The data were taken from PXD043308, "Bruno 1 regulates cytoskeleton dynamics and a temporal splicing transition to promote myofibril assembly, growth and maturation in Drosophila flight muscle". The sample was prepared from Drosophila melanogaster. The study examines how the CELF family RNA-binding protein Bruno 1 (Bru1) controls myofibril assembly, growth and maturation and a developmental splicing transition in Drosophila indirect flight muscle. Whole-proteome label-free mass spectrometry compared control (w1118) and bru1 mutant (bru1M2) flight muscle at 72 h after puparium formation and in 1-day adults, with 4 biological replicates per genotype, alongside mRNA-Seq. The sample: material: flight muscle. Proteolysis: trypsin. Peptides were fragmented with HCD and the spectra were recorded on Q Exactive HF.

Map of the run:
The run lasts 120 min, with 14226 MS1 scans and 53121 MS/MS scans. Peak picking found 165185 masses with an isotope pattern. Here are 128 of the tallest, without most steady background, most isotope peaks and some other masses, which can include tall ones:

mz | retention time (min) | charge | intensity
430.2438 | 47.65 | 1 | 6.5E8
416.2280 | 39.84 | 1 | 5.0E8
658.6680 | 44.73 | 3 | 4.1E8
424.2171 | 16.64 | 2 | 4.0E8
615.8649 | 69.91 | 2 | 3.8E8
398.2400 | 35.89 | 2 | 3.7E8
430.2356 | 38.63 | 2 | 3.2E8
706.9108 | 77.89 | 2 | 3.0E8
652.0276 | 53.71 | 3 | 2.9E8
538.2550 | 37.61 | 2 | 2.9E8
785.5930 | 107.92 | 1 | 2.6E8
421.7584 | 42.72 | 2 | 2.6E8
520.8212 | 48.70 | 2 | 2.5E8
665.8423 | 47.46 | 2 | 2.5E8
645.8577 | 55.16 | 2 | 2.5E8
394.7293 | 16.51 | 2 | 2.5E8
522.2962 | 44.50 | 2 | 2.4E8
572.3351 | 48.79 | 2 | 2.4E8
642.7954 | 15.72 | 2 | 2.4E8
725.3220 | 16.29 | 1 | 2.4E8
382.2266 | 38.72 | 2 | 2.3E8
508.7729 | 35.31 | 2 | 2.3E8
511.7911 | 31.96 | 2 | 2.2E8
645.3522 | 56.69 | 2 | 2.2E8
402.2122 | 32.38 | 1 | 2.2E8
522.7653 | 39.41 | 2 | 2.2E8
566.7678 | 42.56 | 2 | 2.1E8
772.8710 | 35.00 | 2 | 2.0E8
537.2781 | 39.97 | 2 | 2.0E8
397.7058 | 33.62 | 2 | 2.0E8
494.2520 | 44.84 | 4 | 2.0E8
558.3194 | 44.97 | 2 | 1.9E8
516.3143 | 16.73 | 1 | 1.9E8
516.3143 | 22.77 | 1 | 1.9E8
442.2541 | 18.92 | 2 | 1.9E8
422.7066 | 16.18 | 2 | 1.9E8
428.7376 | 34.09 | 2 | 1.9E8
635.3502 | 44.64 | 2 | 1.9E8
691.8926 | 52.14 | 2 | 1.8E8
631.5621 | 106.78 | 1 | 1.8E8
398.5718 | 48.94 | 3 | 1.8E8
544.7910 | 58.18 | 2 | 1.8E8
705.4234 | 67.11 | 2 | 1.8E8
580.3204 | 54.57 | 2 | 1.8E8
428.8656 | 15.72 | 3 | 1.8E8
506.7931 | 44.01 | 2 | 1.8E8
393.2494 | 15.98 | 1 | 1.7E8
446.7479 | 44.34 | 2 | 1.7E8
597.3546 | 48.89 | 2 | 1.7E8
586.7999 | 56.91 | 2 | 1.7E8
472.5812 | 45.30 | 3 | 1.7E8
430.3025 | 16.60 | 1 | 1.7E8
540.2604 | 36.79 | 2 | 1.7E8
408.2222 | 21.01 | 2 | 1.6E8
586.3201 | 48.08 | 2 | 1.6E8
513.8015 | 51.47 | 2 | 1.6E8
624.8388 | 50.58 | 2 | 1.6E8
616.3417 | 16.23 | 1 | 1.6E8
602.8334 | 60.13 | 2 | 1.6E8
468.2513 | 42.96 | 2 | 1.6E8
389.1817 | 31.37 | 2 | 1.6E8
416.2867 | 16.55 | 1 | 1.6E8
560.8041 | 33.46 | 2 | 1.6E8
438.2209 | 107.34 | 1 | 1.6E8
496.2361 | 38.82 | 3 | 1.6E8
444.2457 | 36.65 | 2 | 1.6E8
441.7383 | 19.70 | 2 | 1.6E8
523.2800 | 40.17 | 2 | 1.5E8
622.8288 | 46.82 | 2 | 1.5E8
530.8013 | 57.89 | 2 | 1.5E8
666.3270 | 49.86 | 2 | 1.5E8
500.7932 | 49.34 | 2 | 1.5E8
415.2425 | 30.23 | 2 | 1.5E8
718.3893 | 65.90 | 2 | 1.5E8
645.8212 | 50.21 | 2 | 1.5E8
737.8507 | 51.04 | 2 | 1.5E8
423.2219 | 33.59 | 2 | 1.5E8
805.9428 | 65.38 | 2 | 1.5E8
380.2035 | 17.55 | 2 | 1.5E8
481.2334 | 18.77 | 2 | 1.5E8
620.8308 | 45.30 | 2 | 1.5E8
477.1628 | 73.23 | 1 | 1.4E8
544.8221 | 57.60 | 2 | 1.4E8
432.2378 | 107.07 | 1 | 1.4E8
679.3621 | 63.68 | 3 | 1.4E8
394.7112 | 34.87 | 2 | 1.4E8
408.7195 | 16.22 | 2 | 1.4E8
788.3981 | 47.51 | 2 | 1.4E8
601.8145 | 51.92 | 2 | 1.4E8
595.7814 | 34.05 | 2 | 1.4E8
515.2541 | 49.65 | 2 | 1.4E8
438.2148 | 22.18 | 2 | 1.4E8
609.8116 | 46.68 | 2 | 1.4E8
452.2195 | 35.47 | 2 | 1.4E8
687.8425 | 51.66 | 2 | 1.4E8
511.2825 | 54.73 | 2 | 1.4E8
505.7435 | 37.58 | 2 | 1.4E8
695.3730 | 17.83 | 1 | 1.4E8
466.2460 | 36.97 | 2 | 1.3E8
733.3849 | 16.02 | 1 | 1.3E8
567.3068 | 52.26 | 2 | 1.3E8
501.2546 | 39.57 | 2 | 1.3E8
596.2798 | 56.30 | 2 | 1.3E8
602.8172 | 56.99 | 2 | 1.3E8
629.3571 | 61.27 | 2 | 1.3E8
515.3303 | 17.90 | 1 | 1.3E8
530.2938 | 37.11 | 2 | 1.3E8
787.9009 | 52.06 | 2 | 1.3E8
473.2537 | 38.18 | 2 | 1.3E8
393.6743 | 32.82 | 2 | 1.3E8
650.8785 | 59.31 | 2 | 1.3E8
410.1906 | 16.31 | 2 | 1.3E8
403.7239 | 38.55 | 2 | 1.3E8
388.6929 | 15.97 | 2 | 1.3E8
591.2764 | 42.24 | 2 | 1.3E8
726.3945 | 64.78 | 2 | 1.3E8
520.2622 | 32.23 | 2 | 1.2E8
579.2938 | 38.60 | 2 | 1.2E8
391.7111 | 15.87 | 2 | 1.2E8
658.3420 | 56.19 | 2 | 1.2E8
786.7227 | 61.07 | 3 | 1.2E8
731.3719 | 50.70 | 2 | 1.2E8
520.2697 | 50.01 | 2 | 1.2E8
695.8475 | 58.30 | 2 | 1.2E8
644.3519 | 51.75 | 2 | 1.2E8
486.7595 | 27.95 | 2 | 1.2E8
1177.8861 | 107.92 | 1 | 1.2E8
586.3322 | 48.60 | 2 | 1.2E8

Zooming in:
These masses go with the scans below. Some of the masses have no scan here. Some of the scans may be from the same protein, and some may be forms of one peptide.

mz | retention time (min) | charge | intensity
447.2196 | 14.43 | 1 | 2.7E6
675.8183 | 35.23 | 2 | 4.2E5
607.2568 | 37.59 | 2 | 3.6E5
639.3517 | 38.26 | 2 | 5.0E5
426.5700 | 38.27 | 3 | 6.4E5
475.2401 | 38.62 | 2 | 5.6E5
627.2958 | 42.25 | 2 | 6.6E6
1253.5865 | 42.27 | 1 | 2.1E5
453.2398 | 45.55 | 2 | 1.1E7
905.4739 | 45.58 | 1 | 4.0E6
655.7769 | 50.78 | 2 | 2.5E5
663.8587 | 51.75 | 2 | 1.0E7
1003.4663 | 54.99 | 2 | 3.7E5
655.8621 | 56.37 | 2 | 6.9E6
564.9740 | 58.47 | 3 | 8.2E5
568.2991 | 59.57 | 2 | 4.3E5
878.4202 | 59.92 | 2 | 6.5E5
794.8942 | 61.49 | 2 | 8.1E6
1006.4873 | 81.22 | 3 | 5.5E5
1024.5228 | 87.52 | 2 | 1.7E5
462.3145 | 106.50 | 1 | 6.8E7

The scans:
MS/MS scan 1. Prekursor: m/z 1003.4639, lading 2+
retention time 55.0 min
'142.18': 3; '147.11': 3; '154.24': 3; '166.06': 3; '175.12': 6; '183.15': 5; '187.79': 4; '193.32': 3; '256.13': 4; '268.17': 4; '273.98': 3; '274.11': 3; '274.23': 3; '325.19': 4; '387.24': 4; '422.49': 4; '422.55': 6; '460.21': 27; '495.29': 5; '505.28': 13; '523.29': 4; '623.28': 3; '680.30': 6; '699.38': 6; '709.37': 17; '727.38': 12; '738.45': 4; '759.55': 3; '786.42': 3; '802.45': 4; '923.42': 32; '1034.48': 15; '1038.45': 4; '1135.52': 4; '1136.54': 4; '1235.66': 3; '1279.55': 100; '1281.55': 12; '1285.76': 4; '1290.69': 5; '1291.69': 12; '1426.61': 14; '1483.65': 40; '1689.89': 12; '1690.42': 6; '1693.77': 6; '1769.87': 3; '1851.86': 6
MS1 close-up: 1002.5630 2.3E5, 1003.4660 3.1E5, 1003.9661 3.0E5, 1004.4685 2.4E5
Best match: GPTGPIGFP(ox)GADGSVGYP(ox)GDR 0.70; else something unlisted 0.30
From: Collagen alpha-1(IV) chain (Col4a1, P08120), if the peptide is right
Peak identities: y13+ = 1279.55 | y15+ = 1483.65 | y9+ = 923.42 | y4+ = 460.21 | b8-H2O+ = 709.37 | y14+ = 1426.61 | b6-H2O+ = 505.28 | b8+ = 727.38 | y1+ = 175.12 | y19+ = 1851.86 | y6+ = 680.30 | y17+ = 1693.77 | a8+ = 699.38 | a6+ = 495.29 | internal GPI = 268.17 | internal GPIG = 325.19 | b3+ = 256.13 | y10+ = 1038.45 | b6+ = 523.29 | y5+ = 623.28

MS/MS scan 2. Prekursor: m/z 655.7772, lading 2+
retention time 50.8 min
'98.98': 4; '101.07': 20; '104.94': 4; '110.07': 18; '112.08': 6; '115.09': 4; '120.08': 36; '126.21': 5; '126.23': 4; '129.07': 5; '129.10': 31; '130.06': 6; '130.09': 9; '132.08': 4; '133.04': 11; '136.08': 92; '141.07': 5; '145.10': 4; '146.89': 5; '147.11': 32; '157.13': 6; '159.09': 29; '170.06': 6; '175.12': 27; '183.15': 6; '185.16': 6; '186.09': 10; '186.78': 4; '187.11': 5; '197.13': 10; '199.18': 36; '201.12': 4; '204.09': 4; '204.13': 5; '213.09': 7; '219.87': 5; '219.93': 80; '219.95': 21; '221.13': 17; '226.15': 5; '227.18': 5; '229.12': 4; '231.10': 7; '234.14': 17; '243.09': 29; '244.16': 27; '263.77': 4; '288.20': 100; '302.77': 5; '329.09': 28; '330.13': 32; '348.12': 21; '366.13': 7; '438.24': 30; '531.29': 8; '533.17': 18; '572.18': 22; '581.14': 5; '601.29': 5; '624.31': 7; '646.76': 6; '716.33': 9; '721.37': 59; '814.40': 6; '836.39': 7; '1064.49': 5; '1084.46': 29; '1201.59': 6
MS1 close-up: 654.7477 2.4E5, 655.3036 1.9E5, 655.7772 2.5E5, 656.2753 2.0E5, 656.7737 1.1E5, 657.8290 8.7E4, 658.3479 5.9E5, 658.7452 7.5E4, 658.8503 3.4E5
Best match: QGC(cam)EDPWGFSK 0.99
From: Cytochrome c oxidase subunit 5B-like (COX5BL, Q9VMB8)
Peak identities: y6+ = 721.37 | immonium F = 120.08 | y1+ = 147.11 | y1-H2O+ = 129.10 | y4+ = 438.24 | immonium W = 159.09 | b3-NH3+ = 329.09 | b5-H2O+ = 572.18 | a1+ = 101.07 | y2+ = 234.14 | immonium C(cam) = 133.04 | b2+ = 186.09 | y1-NH3+ = 130.09 | y7+ = 836.39 | y5+ = 624.31

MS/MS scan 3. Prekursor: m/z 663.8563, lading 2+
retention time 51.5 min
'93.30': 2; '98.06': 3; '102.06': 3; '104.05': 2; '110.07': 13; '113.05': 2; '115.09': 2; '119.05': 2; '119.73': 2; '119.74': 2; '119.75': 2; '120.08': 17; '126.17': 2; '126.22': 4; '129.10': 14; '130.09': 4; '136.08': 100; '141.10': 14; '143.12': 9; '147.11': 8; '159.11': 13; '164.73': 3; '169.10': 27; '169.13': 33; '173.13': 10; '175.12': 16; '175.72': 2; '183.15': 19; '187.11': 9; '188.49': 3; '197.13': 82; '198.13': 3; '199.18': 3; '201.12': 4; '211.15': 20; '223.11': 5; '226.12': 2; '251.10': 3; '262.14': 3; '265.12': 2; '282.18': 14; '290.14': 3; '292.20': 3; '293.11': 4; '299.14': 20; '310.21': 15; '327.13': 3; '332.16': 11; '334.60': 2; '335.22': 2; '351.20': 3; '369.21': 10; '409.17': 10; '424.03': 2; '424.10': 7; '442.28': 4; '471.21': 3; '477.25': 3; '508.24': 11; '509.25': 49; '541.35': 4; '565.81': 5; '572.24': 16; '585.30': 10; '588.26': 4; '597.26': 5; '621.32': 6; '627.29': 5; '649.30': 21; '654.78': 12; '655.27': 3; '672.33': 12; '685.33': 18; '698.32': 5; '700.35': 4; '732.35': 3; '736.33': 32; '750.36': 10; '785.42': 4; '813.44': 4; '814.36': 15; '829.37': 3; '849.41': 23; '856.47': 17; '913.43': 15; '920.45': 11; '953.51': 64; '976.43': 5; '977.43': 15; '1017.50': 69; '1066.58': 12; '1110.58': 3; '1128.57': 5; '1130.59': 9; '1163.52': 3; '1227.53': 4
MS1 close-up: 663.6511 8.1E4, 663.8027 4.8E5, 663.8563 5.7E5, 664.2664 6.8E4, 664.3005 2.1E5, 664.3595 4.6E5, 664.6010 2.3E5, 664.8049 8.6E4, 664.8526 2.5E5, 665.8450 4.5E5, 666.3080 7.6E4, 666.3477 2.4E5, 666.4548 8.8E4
Best match: VPLPALSPTM(ox)ER 0.99
From: dihydrolipoyllysine-residue acetyltransferase (Dlat, Q9VM14)
Peak identities: b2+ = 197.13 | y9+ = 1017.50 | y9-CH4SO+ = 953.51 | y9++ = 509.25 | a2+ = 169.13 | y6+ = 736.33 | y7+ = 849.41 | y5+ = 649.30 | y1+ = 175.12 | b3+ = 310.21 | internal LPA = 282.18 | y10-CH4SO+ = 1066.58 | y6-CH4SO+ = 672.33 | y8+ = 920.45 | y5-CH4SO+ = 585.30 | internal PALS = 369.21 | y10+ = 1130.59 | y10++ = 565.81 | b3-H2O+ = 292.20 | immonium E = 102.06 | immonium M = 104.05

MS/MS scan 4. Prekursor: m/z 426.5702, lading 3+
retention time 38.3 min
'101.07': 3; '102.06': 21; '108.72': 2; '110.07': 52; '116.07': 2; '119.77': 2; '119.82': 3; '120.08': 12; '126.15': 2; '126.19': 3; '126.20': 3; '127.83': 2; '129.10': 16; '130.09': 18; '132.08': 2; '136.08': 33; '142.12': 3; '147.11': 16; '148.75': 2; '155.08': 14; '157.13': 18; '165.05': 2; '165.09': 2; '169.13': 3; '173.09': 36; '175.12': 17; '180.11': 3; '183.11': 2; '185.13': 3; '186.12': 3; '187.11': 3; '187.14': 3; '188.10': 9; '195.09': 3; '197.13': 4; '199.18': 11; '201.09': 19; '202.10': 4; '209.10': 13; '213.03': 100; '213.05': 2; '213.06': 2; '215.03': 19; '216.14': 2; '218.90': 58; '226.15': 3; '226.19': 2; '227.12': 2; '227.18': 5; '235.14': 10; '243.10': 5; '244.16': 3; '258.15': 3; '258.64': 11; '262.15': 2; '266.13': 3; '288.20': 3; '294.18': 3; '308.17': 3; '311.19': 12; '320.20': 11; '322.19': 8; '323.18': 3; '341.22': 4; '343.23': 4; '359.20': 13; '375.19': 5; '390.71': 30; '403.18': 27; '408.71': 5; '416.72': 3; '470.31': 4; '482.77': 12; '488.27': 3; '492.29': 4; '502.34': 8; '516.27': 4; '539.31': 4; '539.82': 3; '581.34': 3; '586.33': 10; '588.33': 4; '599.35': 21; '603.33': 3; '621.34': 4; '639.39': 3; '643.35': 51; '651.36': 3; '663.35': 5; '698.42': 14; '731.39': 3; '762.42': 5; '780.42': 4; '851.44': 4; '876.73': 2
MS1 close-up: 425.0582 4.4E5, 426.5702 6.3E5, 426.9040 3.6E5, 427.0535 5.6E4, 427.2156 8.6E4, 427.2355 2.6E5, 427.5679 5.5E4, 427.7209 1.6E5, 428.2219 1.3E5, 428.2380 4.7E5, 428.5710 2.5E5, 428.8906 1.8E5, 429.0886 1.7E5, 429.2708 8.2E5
Best match: AEILAHGGAVPSR 0.99
From: SD07787p (Mipep, Q8T8Q1)
Peak identities: immonium H = 110.07 | y7+ = 643.35 | a2+ = 173.09 | y8++ = 390.71 | immonium E = 102.06 | b2+ = 201.09 | y1+ = 175.12 | y3+ = 359.20 | y10++ = 482.77 | y6+ = 586.33 | internal LAH = 322.19 | y11++ = 539.31 | y8+ = 780.42 | y9+ = 851.44 | b8-H2O+ = 731.39 | y3++ = 180.11 | y2+ = 262.15
Further peaks fit a co-eluting peptide: HAGHLVEIM(ox)VR/3 at m/z 426.56, with b2+ = 209.10 | b3+ = 266.13 | b4+ = 403.18 | b5+ = 516.27 | y5+ = 663.35 | y6+ = 762.42

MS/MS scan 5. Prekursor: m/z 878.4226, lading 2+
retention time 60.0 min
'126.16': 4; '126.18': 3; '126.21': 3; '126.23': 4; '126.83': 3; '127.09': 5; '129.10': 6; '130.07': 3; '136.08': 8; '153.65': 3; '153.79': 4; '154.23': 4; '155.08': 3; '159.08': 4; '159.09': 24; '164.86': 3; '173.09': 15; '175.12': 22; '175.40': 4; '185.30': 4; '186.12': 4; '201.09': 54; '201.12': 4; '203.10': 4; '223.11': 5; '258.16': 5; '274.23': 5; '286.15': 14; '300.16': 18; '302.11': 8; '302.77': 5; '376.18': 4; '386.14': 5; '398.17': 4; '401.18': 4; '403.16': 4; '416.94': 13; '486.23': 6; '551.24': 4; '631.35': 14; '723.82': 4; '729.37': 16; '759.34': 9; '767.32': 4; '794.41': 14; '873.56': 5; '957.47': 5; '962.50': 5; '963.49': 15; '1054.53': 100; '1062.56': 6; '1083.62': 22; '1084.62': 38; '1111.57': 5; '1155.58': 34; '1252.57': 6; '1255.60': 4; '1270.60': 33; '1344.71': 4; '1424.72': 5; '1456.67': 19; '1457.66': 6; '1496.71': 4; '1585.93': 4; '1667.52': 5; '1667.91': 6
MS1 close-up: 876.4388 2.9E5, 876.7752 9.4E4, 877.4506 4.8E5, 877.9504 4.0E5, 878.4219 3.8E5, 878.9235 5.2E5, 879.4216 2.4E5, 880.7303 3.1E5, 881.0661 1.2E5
Best match: AEVWDTPYYTNQLR 0.99
From: SD07787p (Mipep, Q8T8Q1)
Peak identities: y8+ = 1054.53 | b2+ = 201.09 | y9+ = 1155.58 | y10+ = 1270.60 | immonium W = 159.09 | y1+ = 175.12 | y11+ = 1456.67 | b3+ = 300.16 | a2+ = 173.09 | internal VW = 286.15 | y6+ = 794.41 | y5+ = 631.35 | immonium Y = 136.08 | internal WD = 302.11 | b4+ = 486.23 | y7+ = 957.47 | internal VW-CO = 258.16 | internal VWD = 401.18 | internal WDT = 403.16

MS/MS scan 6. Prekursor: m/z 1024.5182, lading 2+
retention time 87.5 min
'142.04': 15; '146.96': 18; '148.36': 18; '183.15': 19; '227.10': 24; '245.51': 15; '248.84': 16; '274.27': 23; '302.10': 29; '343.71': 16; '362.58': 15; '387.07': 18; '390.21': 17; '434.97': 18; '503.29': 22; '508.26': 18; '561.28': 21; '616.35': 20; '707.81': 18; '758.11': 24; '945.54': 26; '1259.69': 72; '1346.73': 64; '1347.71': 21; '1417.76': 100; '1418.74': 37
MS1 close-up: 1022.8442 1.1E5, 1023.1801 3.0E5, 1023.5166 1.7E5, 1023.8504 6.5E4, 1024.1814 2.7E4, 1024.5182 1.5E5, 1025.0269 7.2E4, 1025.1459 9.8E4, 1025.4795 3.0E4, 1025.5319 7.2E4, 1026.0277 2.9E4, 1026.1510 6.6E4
Best match: GVDDMIASGSGILESLISQR 0.90
From: Probable Golgi SNAP receptor complex member 2 (Membrin, Q9VRL2)
Peak identities: y14+ = 1417.76 | y12+ = 1259.69 | y13+ = 1346.73 | y8+ = 945.54 | y4+ = 503.29 | y3+ = 390.21

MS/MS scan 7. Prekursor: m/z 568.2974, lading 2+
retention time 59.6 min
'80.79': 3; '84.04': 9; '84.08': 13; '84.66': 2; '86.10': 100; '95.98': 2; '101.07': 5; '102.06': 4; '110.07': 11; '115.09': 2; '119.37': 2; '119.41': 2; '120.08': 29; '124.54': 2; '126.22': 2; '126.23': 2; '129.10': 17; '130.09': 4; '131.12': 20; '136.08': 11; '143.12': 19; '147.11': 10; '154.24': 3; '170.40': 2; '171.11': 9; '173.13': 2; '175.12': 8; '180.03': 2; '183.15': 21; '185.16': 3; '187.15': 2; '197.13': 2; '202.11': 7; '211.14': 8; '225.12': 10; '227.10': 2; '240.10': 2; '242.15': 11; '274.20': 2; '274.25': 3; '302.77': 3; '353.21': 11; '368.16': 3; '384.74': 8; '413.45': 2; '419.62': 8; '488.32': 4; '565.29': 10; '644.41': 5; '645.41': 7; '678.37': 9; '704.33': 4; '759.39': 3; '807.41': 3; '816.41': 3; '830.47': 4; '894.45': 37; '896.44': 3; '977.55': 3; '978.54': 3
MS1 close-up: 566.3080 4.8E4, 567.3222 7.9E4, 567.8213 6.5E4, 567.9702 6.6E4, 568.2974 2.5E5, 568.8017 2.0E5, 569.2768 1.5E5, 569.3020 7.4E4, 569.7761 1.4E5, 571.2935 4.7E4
Best match: LQSELGFWR 0.98
From: S-adenosylmethionine mitochondrial carrier protein homolog (CG4743, Q9VBN7)
Peak identities: immonium L/I = 86.10 | y7+ = 894.45 | immonium F = 120.08 | internal LG-CO = 143.12 | b2+ = 242.15 | y4+ = 565.29 | b2-NH3+ = 225.12 | y5+ = 678.37 | immonium E-H2O = 84.04 | internal LG = 171.11 | y1+ = 175.12 | immonium Q = 101.07 | immonium E = 102.06 | y6+ = 807.41

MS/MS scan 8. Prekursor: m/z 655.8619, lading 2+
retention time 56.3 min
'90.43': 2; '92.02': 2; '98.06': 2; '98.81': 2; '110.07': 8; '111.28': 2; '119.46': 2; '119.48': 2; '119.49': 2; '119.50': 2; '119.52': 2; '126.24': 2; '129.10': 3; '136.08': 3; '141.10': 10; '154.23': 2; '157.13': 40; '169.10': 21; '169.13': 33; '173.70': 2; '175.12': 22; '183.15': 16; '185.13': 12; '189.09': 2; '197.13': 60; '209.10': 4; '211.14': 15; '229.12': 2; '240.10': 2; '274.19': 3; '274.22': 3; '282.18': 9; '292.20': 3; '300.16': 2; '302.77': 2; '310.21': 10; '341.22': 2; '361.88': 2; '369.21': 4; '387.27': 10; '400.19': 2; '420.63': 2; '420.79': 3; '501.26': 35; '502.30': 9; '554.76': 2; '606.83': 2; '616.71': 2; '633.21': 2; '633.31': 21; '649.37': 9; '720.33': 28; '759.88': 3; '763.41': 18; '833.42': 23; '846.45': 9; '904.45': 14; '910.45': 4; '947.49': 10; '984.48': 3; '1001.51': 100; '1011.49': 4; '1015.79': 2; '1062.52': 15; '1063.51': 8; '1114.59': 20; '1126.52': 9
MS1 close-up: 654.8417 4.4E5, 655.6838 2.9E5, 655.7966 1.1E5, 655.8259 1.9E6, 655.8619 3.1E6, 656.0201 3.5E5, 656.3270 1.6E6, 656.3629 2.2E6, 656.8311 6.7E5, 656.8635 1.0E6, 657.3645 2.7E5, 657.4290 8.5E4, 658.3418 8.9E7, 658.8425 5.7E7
Compared with scan 3, this peptide measures about 15.99 Da lighter. The peaks in common include scan 3's b2+, b3+ and y1+. Moved by the same mass: that scan's y5+ to 633.31, y6+ to 720.33, y7+ to 833.42, y8+ to 904.45, y9+ to 1001.51.
Best match: VPLPALSPTMER 0.99
From: dihydrolipoyllysine-residue acetyltransferase (Dlat, Q9VM14)
Peak identities: y9+ = 1001.51 | b2+ = 197.13 | y9++ = 501.26 | a2+ = 169.13 | y6+ = 720.33 | y7+ = 833.42 | y1+ = 175.12 | y5+ = 633.31 | internal PA = 169.10 | y10+ = 1114.59 | internal PL-CO = 183.15 | internal PL = 211.14 | y8+ = 904.45 | internal PA-CO = 141.10 | b3+ = 310.21 | internal LPA = 282.18 | internal PALS = 369.21 | y9-NH3+ = 984.48 | b3-H2O+ = 292.20
Further peaks fit a co-eluting peptide: ALDTM(ox)NFDLVR/2 at m/z 655.83, with b2+ = 185.13 | b3+ = 300.16 | y3+ = 387.27 | y4+ = 502.30 | y5+ = 649.37 | y6+ = 763.41 | y8+ = 1011.49 | y9+ = 1126.52

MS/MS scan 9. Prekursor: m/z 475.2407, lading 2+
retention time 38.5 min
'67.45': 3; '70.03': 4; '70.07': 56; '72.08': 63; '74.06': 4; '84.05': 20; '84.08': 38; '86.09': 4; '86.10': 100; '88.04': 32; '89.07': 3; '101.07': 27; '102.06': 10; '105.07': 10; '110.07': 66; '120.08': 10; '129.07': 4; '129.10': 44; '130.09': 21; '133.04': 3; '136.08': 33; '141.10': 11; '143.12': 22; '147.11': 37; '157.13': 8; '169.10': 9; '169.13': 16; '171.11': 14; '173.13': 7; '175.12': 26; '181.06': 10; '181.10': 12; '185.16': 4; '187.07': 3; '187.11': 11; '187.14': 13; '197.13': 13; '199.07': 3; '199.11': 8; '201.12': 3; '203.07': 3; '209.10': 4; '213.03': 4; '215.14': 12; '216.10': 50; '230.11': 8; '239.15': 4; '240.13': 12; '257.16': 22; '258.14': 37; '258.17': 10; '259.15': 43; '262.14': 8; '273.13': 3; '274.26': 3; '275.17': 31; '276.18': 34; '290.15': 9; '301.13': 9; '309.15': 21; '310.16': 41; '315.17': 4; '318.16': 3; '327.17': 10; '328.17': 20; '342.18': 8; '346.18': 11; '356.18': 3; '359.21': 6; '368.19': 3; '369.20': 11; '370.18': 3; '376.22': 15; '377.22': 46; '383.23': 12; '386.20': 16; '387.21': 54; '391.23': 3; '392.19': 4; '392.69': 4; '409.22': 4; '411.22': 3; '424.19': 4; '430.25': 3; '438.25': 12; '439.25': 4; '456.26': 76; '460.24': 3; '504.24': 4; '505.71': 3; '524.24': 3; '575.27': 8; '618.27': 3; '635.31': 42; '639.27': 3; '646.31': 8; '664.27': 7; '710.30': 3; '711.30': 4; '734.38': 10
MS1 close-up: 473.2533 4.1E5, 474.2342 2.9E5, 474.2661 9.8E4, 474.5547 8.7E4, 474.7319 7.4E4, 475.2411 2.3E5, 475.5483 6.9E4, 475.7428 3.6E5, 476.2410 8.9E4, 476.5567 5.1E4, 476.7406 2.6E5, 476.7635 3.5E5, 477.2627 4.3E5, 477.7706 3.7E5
Best match: SQVPESFR 0.85; else something unlisted 0.15
From: SD07787p (Mipep, Q8T8Q1)
Peak identities: immonium V = 72.08 | immonium P = 70.07 | b2+ = 216.10 | y5+ = 635.31 | immonium Q = 101.07 | y1+ = 175.12 | y5-H2O++ = 309.15 | immonium E-H2O = 84.05 | immonium E = 102.06 | immonium F = 120.08 | y6+ = 734.38 | y3+ = 409.22 | b3+ = 315.17 | y3-NH3+ = 392.19 | y5++ = 318.16 | b2-NH3+ = 199.07 | b5-NH3+ = 524.24

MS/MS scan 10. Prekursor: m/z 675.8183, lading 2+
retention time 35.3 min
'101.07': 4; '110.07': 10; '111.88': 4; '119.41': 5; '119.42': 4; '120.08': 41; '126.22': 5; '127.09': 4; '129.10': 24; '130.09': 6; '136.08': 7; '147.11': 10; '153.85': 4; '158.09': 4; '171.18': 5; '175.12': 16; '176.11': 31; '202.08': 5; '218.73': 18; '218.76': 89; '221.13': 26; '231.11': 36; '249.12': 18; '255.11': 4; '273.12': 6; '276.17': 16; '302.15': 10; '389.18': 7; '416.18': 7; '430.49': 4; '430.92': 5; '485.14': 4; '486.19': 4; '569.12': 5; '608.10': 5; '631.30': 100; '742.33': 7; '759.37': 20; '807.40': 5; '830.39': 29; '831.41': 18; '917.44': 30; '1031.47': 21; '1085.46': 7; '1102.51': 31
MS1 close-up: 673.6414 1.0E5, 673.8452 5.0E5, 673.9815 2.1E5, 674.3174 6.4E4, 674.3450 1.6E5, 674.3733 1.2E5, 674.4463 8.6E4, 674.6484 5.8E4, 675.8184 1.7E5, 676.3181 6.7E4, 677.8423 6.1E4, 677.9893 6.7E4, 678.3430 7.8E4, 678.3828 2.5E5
Best match: FTANSAQPEETR 0.99
From: Probable Golgi SNAP receptor complex member 2 (Membrin, Q9VRL2)
Peak identities: y5+ = 631.30 | immonium F = 120.08 | b2-H2O+ = 231.11 | y10+ = 1102.51 | y8+ = 917.44 | y7+ = 830.39 | a2+ = 221.13 | y9+ = 1031.47 | y6+ = 759.37 | b2+ = 249.12 | y1+ = 175.12 | y2+ = 276.17 | b3-H2O+ = 302.15 | y6-NH3+ = 742.33 | y10-NH3+ = 1085.46 | internal ANS = 273.12 | internal NS = 202.08 | internal ANS-H2O = 255.11 | immonium Q = 101.07 | y1-NH3+ = 158.09

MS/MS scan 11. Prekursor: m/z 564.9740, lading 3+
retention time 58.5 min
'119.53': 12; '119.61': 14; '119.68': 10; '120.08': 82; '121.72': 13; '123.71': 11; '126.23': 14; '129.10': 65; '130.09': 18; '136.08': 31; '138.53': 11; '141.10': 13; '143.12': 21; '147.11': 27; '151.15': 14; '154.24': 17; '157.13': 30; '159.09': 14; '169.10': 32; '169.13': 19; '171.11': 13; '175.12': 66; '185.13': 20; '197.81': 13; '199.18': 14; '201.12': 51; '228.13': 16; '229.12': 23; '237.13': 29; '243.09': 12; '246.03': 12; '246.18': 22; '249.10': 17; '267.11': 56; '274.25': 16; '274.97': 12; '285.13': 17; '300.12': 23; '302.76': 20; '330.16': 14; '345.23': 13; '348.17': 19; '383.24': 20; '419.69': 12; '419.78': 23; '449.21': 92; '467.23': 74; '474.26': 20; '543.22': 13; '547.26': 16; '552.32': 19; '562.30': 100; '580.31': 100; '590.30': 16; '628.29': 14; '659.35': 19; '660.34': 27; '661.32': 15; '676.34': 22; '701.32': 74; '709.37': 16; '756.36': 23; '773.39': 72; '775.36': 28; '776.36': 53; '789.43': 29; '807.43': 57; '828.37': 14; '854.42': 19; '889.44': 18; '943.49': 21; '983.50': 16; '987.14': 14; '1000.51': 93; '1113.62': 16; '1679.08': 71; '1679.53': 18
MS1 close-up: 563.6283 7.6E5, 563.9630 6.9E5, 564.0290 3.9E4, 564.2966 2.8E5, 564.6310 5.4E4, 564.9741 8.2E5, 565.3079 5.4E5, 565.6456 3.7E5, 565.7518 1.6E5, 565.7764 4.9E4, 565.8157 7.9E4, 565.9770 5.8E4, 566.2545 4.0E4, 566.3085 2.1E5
Best match: HEVTILGGLNEFHVK 0.99
From: Ubiquitin-conjugating enzyme E2 H (UbcE2H, Q7JW03)
Peak identities: b5+ = 580.31 | b5-H2O+ = 562.30 | y9+ = 1000.51 | b4-H2O+ = 449.21 | immonium F = 120.08 | b4+ = 467.23 | y6+ = 773.39 | y1-H2O+ = 129.10 | b8+ = 807.43 | b2+ = 267.11 | internal VT = 201.12 | internal HV = 237.13 | b8-H2O+ = 789.43 | y1+ = 147.11 | y6-NH3+ = 756.36 | internal EV = 229.12 | y2+ = 246.18 | internal LG-CO = 143.12 | y8+ = 943.49 | y3+ = 383.24 | b3-H2O+ = 348.17 | y5+ = 659.35 | a5+ = 552.32 | y1-NH3+ = 130.09 | b2-H2O+ = 249.10 | internal FH = 285.13 | y9-NH3+ = 983.50 | internal LN = 228.13 | y10+ = 1113.62 | internal LG = 171.11

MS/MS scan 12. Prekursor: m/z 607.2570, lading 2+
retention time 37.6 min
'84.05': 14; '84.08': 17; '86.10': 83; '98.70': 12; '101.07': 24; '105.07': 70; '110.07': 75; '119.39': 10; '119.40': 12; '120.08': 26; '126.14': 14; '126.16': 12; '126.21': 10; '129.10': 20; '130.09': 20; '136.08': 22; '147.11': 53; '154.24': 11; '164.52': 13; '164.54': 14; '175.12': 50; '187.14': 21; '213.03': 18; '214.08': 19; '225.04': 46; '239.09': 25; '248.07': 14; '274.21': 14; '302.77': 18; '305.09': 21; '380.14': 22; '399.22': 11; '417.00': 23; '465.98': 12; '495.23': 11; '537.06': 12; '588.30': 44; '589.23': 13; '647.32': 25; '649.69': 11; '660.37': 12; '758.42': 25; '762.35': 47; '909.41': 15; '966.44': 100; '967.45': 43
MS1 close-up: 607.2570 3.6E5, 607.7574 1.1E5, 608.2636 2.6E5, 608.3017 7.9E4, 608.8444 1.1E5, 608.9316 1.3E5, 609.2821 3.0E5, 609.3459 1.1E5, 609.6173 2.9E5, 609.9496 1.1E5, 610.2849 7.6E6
Best match: SC(cam)GFDTYAHR 0.99
From: SD07787p (Mipep, Q8T8Q1)
Peak identities: y8+ = 966.44 | immonium H = 110.07 | y1+ = 175.12 | y6+ = 762.35 | immonium F = 120.08 | y5+ = 647.32 | immonium Y = 136.08 | internal DTY = 380.14 | b3+ = 305.09 | y7+ = 909.41 | b2+ = 248.07

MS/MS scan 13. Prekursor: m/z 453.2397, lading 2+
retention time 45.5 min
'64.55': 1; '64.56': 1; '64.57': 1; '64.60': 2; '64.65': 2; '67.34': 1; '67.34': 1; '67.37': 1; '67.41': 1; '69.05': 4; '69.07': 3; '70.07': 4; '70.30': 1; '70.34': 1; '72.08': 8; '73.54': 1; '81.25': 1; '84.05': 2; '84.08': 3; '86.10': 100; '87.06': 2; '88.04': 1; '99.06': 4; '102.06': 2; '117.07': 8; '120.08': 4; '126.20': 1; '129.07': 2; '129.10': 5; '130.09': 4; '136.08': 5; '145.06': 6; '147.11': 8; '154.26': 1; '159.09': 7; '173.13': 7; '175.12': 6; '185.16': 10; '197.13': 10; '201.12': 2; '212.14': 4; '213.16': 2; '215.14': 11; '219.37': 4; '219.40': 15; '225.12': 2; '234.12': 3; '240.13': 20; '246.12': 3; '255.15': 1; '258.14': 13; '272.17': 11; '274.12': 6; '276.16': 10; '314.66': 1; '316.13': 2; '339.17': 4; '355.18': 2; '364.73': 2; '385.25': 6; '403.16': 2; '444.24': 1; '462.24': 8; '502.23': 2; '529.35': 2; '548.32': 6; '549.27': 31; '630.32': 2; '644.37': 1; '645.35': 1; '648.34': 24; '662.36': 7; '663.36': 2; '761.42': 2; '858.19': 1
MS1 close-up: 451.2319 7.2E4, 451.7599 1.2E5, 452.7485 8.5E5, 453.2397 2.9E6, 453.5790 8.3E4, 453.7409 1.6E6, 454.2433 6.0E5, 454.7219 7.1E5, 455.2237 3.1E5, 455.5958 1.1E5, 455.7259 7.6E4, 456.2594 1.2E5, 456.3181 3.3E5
Best match: GSIVSWEK 0.99
From: dihydrolipoyllysine-residue acetyltransferase (Dlat, Q9VM14)
Peak identities: immonium L/I = 86.10 | y4+ = 549.27 | y5+ = 648.34 | b3-H2O+ = 240.13 | b3+ = 258.14 | internal IV-CO = 185.16 | y2+ = 276.16 | y3+ = 462.24 | a2+ = 117.07 | y1+ = 147.11 | immonium V = 72.08 | internal SI-CO = 173.13 | immonium W = 159.09 | internal SW = 274.12 | b2+ = 145.06 | y1-H2O+ = 129.10 | y1-NH3+ = 130.09 | immonium K-NH3 = 84.08 | internal SW-CO = 246.12 | immonium E-H2O = 84.05 | internal SWE = 403.16 | internal WE = 316.13 | b6+ = 630.32 | immonium E = 102.06 | y6+ = 761.42 | internal IV = 213.16 | internal SI = 201.12 | internal VSWE = 502.23

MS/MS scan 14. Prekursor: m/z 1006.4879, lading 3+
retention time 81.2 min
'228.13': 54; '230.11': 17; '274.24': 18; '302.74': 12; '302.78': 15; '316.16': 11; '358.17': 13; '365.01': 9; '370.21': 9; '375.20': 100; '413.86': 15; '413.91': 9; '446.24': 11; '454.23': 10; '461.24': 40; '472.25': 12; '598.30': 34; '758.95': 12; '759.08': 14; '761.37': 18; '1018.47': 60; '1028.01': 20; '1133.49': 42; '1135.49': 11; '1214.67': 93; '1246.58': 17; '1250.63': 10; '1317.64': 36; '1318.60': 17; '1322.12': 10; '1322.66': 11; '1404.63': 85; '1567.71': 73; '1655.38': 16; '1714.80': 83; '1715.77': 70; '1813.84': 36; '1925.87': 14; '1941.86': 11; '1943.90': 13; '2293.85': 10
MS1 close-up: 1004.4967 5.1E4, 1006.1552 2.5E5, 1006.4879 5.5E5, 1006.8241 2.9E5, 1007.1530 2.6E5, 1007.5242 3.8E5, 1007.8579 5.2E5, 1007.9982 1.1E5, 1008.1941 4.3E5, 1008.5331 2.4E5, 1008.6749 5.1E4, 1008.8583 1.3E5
Best match: NLFAASETQLQVFYSALDQEYHGASAR via the M+1 peak 0.95
From: SD07787p (Mipep, Q8T8Q1)
Peak identities: b3+ = 375.20 | y14+ = 1567.71 | y9+ = 1018.47 | b2+ = 228.13 | y10+ = 1133.49 | y5+ = 461.24 | y16+ = 1813.84 | y6+ = 598.30 | y7+ = 761.37 | y11+ = 1246.58 | internal TQ = 230.11 | b3-NH3+ = 358.17 | y3-NH3+ = 316.16 | b4+ = 446.24 | internal QLQ = 370.21

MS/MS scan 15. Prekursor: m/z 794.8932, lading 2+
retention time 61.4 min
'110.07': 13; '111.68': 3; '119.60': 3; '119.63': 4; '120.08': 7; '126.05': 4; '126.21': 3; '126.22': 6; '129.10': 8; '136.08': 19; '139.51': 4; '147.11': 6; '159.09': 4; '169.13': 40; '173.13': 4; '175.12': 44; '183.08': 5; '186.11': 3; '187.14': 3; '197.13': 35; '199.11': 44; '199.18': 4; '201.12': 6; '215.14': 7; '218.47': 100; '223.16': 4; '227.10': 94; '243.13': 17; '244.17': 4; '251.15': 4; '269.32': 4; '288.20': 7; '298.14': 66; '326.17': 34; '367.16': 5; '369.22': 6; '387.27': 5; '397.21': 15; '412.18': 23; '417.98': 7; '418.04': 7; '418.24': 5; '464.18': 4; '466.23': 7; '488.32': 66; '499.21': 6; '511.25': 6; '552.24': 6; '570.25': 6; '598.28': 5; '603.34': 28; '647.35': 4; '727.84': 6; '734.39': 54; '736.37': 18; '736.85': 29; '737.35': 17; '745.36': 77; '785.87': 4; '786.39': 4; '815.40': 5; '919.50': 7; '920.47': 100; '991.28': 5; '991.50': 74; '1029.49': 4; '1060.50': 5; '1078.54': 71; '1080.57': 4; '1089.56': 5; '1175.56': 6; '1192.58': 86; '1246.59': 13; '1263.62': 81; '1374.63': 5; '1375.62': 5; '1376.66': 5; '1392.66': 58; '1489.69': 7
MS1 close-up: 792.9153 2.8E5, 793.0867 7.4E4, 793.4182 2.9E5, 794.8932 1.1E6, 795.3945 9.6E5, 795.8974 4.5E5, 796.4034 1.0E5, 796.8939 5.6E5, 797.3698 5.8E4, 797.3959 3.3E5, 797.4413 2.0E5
Best match: VPEANSAWMDTVIR 0.99
From: dihydrolipoyllysine-residue acetyltransferase (Dlat, Q9VM14)
Peak identities: y7+ = 920.47 | internal PE = 227.10 | y10+ = 1192.58 | y11+ = 1263.62 | y13++ = 745.36 | y8+ = 991.50 | y9+ = 1078.54 | internal PEA = 298.14 | y4+ = 488.32 | y12+ = 1392.66 | y6+ = 734.39 | internal PE-CO = 199.11 | y1+ = 175.12 | a2+ = 169.13 | b2+ = 197.13 | b3+ = 326.17 | y5+ = 603.34 | internal PEAN = 412.18 | b4+ = 397.21 | y11-NH3+ = 1246.59 | y2+ = 288.20 | b5+ = 511.25 | y10-NH3+ = 1175.56 | internal TV = 201.12 | a4+ = 369.22 | internal PEANSA = 570.25 | y3+ = 387.27 | b6+ = 598.28 | immonium W = 159.09 | internal TV-CO = 173.13

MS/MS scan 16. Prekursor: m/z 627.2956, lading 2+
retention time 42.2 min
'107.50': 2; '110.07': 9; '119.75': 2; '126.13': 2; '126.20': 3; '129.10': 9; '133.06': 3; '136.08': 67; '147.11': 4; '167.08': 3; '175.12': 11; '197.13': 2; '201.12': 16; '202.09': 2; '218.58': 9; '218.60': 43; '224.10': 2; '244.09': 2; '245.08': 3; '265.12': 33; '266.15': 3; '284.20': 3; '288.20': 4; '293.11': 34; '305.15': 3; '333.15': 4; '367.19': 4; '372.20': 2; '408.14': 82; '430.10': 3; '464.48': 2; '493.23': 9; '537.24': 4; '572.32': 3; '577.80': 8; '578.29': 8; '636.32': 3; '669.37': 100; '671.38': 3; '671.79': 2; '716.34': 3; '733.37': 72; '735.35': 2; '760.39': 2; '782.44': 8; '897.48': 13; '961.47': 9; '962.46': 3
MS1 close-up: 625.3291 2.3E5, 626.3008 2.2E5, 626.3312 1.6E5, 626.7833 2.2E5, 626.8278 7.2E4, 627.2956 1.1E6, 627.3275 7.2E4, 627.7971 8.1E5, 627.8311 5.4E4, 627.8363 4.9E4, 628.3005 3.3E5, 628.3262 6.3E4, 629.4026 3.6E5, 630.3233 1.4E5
Best match: YEDIPVTNM(ox)R 0.99
From: dihydrolipoyllysine-residue acetyltransferase (Dlat, Q9VM14)
Peak identities: y6-CH4SO+ = 669.37 | b3+ = 408.14 | y6+ = 733.37 | immonium Y = 136.08 | b2+ = 293.11 | a2+ = 265.12 | internal VT = 201.12 | y8-CH4SO+ = 897.48 | y1+ = 175.12 | y4+ = 537.24 | y6++ = 367.19 | y5-CH4SO+ = 572.32 | y5+ = 636.32 | internal ED = 245.08 | y6-NH3+ = 716.34 | internal PV = 197.13 | y3-CH4SO+ = 372.20

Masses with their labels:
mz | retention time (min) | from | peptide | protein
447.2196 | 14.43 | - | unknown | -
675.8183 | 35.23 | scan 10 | FTANSAQPEETR | Membrin
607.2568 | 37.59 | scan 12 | SC(cam)GFDTYAHR | Mipep
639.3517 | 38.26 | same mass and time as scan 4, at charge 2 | AEILAHGGAVPSR | Mipep
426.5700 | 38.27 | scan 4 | AEILAHGGAVPSR | Mipep
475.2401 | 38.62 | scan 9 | SQVPESFR | Mipep
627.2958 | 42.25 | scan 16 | YEDIPVTNM(ox)R | Dlat
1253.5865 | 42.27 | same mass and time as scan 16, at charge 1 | YEDIPVTNM(ox)R | Dlat
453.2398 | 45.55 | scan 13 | GSIVSWEK | Dlat
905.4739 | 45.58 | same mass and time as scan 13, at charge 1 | GSIVSWEK | Dlat
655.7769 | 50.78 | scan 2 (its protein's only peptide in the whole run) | QGC(cam)EDPWGFSK | COX5BL (rests on one peptide)
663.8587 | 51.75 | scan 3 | VPLPALSPTM(ox)ER | Dlat
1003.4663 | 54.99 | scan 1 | GPTGPIGFP(ox)GADGSVGYP(ox)GDR (uncertain) | Col4a1, if the peptide is right
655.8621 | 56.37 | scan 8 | VPLPALSPTMER | Dlat
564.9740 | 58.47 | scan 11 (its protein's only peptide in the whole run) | HEVTILGGLNEFHVK | UbcE2H (rests on one peptide)
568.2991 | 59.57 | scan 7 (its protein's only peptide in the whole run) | LQSELGFWR | CG4743 (rests on one peptide)
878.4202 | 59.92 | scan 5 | AEVWDTPYYTNQLR | Mipep
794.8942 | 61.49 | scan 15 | VPEANSAWMDTVIR | Dlat
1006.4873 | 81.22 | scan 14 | NLFAASETQLQVFYSALDQEYHGASAR via the M+1 peak | Mipep
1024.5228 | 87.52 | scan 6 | GVDDMIASGSGILESLISQR | Membrin
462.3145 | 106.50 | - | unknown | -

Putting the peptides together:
- Scans 3, 8, 13, 15 and 16: 4 peptides of dihydrolipoyllysine-residue acetyltransferase (Dlat, Q9VM14). These scans cover residues 83-102, 283-292 and 355-368 of its 512 residues.
- Scans 4, 5, 9, 12 and 14: 5 peptides of SD07787p (Mipep, Q8T8Q1). These scans cover residues 213-220, 276-285, 335-348, 548-574 and 648-660 of its 699 residues.
- Scans 6 and 10: 2 peptides of Probable Golgi SNAP receptor complex member 2 (Membrin, Q9VRL2). These scans cover residues 109-120 and 139-158 of its 216 residues.